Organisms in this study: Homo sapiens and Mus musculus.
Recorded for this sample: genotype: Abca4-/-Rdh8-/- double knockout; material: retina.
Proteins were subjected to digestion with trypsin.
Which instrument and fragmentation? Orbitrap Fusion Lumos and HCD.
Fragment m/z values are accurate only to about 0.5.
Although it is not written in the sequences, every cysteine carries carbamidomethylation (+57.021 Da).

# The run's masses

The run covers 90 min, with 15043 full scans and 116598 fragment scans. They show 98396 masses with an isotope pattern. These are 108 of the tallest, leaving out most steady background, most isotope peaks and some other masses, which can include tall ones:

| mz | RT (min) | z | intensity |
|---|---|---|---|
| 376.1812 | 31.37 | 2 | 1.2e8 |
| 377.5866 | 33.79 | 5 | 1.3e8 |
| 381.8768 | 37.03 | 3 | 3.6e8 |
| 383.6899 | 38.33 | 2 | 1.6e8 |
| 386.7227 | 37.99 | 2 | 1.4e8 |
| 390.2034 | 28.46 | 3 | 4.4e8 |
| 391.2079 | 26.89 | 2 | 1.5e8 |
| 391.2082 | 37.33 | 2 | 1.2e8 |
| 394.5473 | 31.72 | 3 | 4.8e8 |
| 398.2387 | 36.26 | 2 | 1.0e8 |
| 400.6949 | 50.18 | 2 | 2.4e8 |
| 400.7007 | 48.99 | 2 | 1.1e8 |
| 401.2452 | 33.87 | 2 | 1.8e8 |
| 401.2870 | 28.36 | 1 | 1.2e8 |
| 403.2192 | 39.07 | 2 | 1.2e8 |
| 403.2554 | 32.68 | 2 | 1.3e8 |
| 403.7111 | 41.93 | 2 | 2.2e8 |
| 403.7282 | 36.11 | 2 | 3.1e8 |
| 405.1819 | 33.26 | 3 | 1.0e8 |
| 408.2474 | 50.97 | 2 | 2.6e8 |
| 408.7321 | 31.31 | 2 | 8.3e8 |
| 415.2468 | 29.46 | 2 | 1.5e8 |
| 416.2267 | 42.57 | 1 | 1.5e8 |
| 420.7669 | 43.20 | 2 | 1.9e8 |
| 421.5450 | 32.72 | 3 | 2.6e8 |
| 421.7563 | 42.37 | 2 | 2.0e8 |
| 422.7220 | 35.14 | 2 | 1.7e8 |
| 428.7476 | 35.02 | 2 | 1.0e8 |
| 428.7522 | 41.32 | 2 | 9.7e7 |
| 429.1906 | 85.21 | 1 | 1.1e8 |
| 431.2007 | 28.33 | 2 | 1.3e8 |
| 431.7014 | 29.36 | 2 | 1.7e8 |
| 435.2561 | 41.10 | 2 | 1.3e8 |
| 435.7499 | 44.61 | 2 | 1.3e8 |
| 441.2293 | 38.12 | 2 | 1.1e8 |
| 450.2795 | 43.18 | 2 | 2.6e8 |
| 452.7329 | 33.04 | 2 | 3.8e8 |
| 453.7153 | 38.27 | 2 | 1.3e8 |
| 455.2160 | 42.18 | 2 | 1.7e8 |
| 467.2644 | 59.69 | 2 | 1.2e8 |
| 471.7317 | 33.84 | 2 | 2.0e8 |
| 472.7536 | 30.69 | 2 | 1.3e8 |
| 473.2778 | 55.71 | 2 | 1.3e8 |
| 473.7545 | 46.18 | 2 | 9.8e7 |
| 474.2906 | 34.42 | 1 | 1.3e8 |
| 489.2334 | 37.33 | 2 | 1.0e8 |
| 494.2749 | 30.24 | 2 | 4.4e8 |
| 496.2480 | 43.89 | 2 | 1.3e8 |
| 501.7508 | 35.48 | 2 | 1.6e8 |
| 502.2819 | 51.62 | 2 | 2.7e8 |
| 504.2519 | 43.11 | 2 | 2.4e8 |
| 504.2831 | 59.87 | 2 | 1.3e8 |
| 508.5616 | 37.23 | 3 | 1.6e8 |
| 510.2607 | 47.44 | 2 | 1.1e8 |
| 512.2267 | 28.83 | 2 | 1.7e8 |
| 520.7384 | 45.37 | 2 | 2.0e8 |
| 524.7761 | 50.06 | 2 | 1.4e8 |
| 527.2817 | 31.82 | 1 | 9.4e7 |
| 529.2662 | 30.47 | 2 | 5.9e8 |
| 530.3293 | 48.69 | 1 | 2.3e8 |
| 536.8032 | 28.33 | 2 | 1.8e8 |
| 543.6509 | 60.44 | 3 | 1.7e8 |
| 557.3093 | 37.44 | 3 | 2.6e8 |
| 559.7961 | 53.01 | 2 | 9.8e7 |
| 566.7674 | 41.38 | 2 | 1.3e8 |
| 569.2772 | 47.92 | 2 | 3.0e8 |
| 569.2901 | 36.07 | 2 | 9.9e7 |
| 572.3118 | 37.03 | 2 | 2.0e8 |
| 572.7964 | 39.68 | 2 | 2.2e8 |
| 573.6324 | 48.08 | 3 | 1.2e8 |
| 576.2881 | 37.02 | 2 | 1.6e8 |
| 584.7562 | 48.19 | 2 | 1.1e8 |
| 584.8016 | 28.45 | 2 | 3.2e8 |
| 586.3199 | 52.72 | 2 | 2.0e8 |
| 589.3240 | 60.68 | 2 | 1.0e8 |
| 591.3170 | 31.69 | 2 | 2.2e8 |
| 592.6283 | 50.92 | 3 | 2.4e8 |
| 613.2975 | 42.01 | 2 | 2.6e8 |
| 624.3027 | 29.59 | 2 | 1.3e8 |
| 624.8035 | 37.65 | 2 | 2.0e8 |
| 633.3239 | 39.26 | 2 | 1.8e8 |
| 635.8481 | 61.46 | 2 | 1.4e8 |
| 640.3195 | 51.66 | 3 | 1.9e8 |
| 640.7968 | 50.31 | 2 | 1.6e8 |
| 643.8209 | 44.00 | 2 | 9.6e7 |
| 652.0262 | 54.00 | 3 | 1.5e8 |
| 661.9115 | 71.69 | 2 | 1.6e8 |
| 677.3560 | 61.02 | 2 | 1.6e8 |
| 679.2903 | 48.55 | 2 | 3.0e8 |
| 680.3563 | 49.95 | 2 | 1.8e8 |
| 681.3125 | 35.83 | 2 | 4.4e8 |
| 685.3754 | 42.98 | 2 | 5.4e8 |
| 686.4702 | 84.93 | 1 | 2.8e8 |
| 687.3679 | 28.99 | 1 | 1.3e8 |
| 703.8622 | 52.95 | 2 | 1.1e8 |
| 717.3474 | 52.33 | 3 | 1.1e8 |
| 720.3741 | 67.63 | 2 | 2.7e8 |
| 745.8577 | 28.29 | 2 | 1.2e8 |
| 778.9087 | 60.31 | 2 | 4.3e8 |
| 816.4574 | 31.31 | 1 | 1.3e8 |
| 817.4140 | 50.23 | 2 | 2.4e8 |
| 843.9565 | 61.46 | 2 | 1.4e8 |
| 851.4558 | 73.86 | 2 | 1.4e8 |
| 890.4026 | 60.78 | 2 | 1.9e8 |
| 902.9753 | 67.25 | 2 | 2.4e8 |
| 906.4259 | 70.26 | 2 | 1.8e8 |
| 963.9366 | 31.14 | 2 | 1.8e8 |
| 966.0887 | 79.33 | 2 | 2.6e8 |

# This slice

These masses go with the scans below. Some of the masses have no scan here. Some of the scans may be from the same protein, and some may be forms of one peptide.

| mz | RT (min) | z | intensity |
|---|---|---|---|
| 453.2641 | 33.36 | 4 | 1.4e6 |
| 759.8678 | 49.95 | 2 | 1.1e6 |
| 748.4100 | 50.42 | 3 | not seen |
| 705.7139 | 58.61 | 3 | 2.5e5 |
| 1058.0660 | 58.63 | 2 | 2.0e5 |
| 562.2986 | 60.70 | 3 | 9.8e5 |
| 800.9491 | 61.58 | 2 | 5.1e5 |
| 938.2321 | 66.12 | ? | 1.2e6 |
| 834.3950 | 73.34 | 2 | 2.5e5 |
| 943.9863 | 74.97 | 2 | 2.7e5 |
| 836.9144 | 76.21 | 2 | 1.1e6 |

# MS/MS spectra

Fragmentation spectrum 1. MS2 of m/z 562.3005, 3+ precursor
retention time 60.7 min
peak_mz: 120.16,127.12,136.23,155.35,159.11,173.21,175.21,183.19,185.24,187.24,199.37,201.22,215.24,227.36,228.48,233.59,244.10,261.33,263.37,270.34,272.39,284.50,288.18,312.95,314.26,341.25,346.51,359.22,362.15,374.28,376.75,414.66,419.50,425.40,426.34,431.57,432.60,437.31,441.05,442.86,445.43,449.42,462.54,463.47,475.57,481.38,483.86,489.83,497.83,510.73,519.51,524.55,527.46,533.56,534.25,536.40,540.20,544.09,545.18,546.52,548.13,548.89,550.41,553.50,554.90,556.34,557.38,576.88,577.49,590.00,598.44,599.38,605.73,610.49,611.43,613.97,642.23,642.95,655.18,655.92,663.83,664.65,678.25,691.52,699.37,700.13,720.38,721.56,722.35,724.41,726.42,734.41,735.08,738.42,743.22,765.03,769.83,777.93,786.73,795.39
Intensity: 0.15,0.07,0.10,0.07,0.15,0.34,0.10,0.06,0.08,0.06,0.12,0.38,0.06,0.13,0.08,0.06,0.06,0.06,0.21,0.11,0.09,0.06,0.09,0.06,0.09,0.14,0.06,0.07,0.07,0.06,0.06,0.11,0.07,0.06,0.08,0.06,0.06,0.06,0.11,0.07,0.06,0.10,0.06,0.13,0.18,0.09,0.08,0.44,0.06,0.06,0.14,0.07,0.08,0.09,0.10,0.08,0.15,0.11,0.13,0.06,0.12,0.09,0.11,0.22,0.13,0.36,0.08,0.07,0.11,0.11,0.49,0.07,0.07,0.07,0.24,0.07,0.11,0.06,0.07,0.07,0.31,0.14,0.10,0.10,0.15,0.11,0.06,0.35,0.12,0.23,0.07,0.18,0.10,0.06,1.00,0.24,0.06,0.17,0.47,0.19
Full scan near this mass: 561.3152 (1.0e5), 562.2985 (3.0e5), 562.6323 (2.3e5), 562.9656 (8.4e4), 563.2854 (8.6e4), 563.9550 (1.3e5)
Peptide call: LSSAMSAAK[Carbamyl]AIADHIR
Reliability: highly likely
Other candidates: none close
Peak identities:
173.21	a(2)
175.21	y(1)
201.22	b(2)
288.18	y(2) or b(3)
359.22	b(4)
481.38	b(10)^2
483.86	y(8)^2
519.51	y(9)^2
540.20	y(4)
554.90	y(10)^2
556.34	precursor-H2O^3
598.44	y(11)^2
611.43	y(5)
663.83	y(12)^2
699.37	y(13)^2 or b(14)^2
724.41	y(6)
743.22	y(14)^2
786.73	y(15)^2
795.39	y(7)

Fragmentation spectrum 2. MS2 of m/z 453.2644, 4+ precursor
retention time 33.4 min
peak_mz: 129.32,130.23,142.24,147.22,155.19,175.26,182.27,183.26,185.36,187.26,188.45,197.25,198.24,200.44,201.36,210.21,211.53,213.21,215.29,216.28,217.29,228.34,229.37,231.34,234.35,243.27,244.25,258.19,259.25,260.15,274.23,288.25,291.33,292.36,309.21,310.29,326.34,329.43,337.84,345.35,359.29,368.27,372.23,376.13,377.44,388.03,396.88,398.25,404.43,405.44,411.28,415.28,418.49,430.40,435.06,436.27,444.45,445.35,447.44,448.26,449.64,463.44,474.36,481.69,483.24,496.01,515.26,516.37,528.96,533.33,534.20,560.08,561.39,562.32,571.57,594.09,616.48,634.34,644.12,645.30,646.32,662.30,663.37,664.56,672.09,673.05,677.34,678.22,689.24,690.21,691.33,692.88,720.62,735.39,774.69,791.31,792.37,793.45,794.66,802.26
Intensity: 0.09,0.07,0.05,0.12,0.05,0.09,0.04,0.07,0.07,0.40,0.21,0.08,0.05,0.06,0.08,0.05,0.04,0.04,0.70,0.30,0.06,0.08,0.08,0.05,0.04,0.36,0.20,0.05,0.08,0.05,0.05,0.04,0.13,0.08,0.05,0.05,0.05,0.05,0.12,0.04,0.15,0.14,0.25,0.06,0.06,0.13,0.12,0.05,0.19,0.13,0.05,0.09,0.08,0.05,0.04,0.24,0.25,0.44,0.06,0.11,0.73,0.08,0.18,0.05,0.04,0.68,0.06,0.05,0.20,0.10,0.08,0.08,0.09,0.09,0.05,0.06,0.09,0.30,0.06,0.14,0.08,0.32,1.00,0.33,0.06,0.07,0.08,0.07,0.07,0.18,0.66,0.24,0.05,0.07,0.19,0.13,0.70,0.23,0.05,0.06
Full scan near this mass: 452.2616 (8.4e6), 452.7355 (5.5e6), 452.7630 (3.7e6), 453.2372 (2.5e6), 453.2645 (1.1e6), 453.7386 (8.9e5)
Peptide call: KDGALHMIGSLAEILLK at M+1
Reliability: about even
Other candidates: none close
Peak identities:
147.22	y(1)
243.27	b(5)^2
372.23	b(4)
528.96	y(10)^2
562.32	b(11)^2
662.30	b(13)^2
663.37	y(12)^2

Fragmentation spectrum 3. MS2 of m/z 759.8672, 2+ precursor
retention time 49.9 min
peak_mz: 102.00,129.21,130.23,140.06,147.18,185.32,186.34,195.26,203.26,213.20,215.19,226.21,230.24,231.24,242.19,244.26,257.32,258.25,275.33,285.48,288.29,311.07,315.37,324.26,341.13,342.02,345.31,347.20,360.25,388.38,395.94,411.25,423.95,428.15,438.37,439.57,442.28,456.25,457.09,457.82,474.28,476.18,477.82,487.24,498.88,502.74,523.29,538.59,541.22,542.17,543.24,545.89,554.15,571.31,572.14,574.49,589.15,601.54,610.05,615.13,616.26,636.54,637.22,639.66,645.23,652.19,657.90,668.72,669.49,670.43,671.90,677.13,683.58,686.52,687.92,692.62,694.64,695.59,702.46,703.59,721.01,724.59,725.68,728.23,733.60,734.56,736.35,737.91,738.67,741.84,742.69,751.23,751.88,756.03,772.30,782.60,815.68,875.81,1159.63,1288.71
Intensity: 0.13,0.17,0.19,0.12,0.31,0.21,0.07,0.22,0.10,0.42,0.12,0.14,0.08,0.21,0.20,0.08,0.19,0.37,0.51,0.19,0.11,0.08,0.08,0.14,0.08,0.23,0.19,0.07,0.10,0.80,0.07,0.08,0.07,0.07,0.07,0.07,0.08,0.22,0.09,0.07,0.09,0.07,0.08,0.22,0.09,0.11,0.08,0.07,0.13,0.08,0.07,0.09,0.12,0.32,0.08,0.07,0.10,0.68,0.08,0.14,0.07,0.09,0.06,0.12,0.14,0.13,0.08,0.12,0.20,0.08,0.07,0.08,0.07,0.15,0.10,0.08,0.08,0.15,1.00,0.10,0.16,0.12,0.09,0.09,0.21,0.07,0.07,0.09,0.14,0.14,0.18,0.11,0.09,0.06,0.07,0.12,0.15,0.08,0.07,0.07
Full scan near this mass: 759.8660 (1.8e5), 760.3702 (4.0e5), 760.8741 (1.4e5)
Peptide call: ETENDDLTNVIQK
Reliability: almost certain
Other candidates: none close
Peak identities:
102.00	a(1)
129.21	y(1)-H2O
130.23	y(1)-NH3
147.18	y(1)
203.26	a(2)
213.20	b(2)-H2O
231.24	b(2)
257.32	y(2)-H2O
258.25	y(2)-NH3
275.33	y(2)
360.25	b(3)
388.38	y(3)
456.25	b(4)-H2O
457.09	b(4)-H2O 13C
474.28	b(4)
487.24	y(4)
571.31	b(5)-H2O
572.14	b(5)-H2O 13C
589.15	b(5)
601.54	y(5)
645.23	y(11)^2
695.59	y(12)^2
702.46	y(6)
703.59	y(6) 13C
751.23	precursor-H2O^2
815.68	y(7)
1159.63	y(10)
1288.71	y(11)

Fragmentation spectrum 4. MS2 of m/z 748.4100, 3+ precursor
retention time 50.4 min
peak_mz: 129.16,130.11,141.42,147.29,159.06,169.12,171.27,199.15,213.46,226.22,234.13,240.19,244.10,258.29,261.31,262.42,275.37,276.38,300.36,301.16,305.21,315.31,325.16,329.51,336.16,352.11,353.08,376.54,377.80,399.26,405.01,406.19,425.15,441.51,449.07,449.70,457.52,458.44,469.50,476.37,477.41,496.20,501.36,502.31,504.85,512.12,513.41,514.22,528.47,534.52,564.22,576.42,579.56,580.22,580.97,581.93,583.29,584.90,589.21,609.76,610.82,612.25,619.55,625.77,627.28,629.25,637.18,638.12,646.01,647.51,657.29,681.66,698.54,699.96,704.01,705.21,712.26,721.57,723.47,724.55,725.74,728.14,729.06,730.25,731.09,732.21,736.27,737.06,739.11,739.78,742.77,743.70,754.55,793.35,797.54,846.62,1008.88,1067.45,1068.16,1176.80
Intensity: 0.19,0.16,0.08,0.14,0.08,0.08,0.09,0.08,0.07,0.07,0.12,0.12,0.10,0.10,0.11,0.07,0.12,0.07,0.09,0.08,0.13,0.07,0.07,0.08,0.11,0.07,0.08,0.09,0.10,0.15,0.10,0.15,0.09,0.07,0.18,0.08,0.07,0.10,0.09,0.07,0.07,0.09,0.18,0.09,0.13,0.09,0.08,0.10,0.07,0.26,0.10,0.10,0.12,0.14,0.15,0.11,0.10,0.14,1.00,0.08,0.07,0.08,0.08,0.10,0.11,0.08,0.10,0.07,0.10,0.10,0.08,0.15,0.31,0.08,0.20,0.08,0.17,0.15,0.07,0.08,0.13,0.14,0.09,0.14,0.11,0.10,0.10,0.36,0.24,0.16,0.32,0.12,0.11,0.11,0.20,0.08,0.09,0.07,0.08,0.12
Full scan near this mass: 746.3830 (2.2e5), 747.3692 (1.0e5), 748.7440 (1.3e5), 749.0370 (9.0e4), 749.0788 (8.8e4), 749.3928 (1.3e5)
Peptide call: KSVK[Carbamyl]VIVVGNPANTNCLTASK
Reliability: more likely than not
Other candidates: none close
Peak identities:
129.16	y(1)-H2O
147.29	y(1)
199.15	b(2)-NH3
234.13	y(2)
305.21	y(3)
315.31	b(3)
399.26	b(7)^2
406.19	y(4)
449.07	b(8)^2
501.36	y(5)-H2O
534.52	b(10)^2
589.21	y(11)^2
646.01	y(12)^2
698.54	b(6)
742.77	precursor-H2O^3
793.35	y(7)
797.54	b(7)

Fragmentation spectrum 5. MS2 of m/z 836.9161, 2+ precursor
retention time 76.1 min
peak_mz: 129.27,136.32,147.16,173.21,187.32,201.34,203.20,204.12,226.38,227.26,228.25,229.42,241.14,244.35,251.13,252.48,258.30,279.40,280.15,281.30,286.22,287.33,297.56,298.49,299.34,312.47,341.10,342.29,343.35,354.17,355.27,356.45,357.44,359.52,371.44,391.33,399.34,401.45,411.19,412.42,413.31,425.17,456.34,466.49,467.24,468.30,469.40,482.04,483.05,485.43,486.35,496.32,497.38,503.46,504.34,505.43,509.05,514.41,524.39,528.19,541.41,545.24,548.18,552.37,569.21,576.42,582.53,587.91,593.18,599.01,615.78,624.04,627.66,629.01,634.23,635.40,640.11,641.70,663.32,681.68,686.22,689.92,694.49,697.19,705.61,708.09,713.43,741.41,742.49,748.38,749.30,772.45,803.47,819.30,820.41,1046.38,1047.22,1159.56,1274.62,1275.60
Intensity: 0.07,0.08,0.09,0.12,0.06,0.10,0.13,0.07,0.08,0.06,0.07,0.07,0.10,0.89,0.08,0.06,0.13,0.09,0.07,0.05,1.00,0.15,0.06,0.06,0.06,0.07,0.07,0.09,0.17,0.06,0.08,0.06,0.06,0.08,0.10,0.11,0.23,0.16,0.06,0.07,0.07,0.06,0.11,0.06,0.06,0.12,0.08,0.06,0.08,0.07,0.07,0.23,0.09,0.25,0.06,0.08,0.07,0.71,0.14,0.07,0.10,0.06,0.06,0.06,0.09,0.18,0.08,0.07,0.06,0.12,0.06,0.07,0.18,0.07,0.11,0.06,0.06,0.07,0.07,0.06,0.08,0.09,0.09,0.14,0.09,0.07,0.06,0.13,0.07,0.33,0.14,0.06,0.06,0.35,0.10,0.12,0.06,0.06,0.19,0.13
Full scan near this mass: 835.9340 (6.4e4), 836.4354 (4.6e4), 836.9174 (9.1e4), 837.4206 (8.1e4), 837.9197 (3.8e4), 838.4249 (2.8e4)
Peptide call: DGLLDINIANMGSDPK
Reliability: almost certain
Other candidates: none close
Peak identities:
129.27	y(1)-H2O
147.16	y(1)
173.21	b(2)
244.35	y(2)
258.30	a(3)
286.22	b(3)
342.29	y(3)-NH3
359.52	y(3)
371.44	a(4)
399.34	b(4)
401.45	y(8)-H2O^2
496.32	b(5)-H2O
497.38	b(5)-H2O 13C
503.46	y(5)
504.34	y(5) 13C
514.41	b(5)
627.66	b(6)
634.23	y(6)
635.40	y(6) 13C
694.49	y(13)^2
713.43	a(7)
741.41	b(7)
742.49	b(7) 13C
748.38	y(7)
749.30	y(7) 13C
819.30	y(8)
820.41	y(8) 13C
1046.38	y(10)
1047.22	y(10) 13C
1159.56	y(11)
1274.62	y(12)
1275.60	y(12) 13C

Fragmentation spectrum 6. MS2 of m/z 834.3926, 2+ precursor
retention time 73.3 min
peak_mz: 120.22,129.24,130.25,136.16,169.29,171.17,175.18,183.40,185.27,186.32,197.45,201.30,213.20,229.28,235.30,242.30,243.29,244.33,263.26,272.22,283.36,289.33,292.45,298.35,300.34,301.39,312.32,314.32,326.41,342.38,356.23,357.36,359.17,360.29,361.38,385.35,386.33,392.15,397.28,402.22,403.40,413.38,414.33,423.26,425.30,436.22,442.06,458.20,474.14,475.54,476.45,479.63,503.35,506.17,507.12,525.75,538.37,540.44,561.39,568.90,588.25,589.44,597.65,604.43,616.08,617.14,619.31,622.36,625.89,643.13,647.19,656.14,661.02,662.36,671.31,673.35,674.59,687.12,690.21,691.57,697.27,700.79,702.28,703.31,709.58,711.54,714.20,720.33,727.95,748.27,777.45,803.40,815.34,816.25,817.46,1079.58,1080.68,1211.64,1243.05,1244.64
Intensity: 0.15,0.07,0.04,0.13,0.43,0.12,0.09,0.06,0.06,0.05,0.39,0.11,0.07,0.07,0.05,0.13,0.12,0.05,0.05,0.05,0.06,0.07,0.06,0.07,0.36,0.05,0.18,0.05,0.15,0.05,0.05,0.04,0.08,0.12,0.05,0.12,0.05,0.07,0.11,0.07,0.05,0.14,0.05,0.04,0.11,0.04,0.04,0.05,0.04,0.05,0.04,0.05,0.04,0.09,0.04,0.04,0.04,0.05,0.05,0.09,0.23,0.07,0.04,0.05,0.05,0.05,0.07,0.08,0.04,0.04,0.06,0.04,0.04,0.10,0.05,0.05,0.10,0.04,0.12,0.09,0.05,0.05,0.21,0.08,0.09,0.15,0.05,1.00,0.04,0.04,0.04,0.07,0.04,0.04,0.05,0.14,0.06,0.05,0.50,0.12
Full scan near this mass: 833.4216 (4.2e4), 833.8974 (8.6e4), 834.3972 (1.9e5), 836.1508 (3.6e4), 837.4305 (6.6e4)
Peptide call: IDPVYFDDNWLNR at M+1
Reliability: more likely than not
Other candidates: none close
Peak identities:
120.22	immonium F
136.16	immonium Y
175.18	y(1)
201.30	a(2)
229.28	b(2)
272.22	y(2)-NH3
289.33	y(2)
298.35	a(3)
326.41	b(3)
385.35	y(3)-NH3
397.28	a(4)
402.22	y(3)
425.30	b(4)
588.25	y(4) or b(5)
662.36	y(10)-H2O^2
702.28	y(5)
703.31	y(5) 13C
720.33	y(11)^2
817.46	y(6)
1079.58	y(8) or b(9)
1243.05	y(9)

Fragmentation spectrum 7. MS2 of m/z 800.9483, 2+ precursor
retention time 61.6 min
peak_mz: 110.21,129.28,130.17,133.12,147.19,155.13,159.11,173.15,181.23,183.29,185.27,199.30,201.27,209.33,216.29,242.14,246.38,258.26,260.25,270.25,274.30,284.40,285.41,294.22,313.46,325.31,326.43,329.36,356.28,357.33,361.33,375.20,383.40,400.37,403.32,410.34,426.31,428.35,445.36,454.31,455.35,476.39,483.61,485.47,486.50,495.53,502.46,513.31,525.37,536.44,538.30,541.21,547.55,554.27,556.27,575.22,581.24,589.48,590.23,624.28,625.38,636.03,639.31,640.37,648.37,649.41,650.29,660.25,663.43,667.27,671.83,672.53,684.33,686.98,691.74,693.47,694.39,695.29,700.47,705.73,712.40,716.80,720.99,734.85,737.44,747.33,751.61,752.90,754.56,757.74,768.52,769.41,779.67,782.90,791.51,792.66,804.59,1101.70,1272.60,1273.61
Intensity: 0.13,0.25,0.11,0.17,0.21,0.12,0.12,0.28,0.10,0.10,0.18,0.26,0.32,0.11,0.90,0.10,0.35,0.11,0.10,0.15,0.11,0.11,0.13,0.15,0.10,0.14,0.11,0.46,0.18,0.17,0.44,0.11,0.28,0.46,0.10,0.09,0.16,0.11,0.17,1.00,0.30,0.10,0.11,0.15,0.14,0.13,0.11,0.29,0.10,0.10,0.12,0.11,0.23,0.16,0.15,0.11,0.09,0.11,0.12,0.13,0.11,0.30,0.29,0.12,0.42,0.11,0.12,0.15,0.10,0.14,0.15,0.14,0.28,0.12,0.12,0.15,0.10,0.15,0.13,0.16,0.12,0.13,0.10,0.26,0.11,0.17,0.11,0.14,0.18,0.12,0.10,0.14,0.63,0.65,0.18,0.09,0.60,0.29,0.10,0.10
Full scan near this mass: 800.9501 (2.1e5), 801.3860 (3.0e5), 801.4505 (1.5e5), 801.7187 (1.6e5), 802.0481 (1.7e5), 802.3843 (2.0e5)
Peptide call: SQIALK[Carbamyl]LGVTADDVK
Reliability: highly likely
Other candidates: none close
Peak identities:
129.28	y(1)-H2O
147.19	y(1)
199.30	b(2)-NH3
216.29	b(2)
246.38	y(2)
329.36	b(3)
361.33	y(3)
383.40	b(4)-NH3
400.37	b(4)
476.39	y(4)
485.47	a(5)
495.53	b(5)-H2O
513.31	b(5)
547.55	y(5)
648.37	y(6)
649.41	y(6) 13C
747.33	y(7)
757.74	y(14)^2
779.67	b(7)-H2O
804.59	y(8)

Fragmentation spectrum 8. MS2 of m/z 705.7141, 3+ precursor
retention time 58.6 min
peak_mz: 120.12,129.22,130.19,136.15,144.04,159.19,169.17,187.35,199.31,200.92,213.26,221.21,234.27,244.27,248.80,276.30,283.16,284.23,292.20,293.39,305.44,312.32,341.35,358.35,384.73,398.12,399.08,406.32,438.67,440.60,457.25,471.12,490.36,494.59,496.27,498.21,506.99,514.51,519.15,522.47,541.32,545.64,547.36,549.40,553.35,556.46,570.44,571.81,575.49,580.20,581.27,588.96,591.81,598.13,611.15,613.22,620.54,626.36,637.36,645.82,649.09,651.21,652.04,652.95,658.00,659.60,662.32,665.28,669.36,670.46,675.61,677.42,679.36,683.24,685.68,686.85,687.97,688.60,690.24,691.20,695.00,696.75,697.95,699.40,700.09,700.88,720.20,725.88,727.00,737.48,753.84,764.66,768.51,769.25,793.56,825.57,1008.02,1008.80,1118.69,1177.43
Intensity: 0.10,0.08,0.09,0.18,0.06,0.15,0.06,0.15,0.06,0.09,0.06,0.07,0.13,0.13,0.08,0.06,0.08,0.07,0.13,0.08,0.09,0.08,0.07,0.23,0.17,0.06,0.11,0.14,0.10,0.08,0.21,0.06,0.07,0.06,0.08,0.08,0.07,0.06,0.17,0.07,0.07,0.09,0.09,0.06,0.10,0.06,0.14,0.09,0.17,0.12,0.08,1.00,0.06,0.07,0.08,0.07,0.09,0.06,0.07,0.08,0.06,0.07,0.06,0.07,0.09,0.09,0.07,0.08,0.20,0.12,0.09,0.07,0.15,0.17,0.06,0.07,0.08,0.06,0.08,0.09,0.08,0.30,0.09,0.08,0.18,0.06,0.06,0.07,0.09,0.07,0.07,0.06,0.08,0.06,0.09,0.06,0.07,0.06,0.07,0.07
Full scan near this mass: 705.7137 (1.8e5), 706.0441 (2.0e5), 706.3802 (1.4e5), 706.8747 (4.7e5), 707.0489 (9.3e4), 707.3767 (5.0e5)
Peptide call: SVK[Carbamyl]VIVVGNPANTNCLTASK
Reliability: highly likely
Other candidates: none close
Peak identities:
129.22	y(1)-H2O
130.19	y(1)-NH3
159.19	a(2)
169.17	b(2)-H2O
187.35	b(2)
234.27	y(2)
305.44	y(3)
341.35	b(3)-NH3
358.35	b(3)
384.73	b(7)^2
406.32	y(4)
457.25	b(4)
519.15	b(10)^2 or y(5)
545.64	b(11)-H2O^2
553.35	b(5)-NH3
570.44	b(5)
588.96	y(11)^2
645.82	y(12)^2
669.36	b(6)
679.36	y(6)
700.09	precursor-H2O^3
768.51	b(7)
793.56	y(7)
825.57	b(8)

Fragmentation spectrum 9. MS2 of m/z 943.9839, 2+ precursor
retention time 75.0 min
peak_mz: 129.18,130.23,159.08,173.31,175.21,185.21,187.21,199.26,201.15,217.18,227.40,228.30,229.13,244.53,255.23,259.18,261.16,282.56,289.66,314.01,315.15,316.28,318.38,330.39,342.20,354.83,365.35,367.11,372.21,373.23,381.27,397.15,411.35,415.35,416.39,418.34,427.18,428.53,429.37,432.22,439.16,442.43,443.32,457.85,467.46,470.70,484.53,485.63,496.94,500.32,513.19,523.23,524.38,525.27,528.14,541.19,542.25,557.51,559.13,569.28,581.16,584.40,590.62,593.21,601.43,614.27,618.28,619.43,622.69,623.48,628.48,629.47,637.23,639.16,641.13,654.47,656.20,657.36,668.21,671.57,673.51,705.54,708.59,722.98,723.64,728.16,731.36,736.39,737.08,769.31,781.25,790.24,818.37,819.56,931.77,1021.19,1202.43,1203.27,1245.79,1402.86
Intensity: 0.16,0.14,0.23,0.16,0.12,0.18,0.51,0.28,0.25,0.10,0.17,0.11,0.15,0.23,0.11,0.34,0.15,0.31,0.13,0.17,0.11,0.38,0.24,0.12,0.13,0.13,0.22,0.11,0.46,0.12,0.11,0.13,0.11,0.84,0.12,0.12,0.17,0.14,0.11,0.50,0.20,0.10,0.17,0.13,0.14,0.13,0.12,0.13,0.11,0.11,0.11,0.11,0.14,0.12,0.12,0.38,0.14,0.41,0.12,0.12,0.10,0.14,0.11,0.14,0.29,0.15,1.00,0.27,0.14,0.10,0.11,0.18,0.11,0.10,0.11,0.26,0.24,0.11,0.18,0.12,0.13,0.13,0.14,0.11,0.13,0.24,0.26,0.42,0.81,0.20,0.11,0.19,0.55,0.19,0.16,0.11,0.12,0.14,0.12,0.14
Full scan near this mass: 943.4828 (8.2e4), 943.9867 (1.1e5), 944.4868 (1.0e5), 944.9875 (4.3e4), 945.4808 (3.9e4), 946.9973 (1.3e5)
Peptide call: VSIDPESNIISIWNNGK at M+1
Reliability: highly likely
Other candidates: none close
Peak identities:
129.18	y(1)-H2O
187.21	b(2)
397.15	b(4)-H2O
415.35	b(4)
416.39	b(4) 13C
432.22	y(4)
618.28	y(5)
619.43	y(5) 13C
641.13	b(6)
728.16	b(7)
731.36	y(6)
736.39	y(13)^2
818.37	y(7)
819.56	y(7) 13C
1245.79	y(11)

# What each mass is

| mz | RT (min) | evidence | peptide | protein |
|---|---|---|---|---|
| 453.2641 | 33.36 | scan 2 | KDGALHMIGSLAEILLK at M+1 (uncertain) | Ipo7, if the peptide is right |
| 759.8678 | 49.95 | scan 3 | ETENDDLTNVIQK | Ipo7 |
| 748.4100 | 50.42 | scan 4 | KSVK[Carbamyl]VIVVGNPANTNCLTASK (uncertain) | Mdh1, if the peptide is right |
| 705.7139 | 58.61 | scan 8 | SVK[Carbamyl]VIVVGNPANTNCLTASK | Mdh1 |
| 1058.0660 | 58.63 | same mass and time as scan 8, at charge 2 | SVK[Carbamyl]VIVVGNPANTNCLTASK | Mdh1 |
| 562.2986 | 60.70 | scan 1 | LSSAMSAAK[Carbamyl]AIADHIR | Mdh1 |
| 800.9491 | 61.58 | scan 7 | SQIALK[Carbamyl]LGVTADDVK | Mdh1 |
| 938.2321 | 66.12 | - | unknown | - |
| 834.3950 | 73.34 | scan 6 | IDPVYFDDNWLNR at M+1 (uncertain) | Hook3, if the peptide is right |
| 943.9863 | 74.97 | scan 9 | VSIDPESNIISIWNNGK at M+1 | Top2b |
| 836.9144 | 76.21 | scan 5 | DGLLDINIANMGSDPK | Cnga1 |

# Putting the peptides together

- Scans 1, 7 and 8: 3 peptides of Malate dehydrogenase, cytoplasmic (Mdh1, P14152). These scans cover residues 123-142, 165-179 and 240-255 of its 334 residues. Scan 4 may belong here too.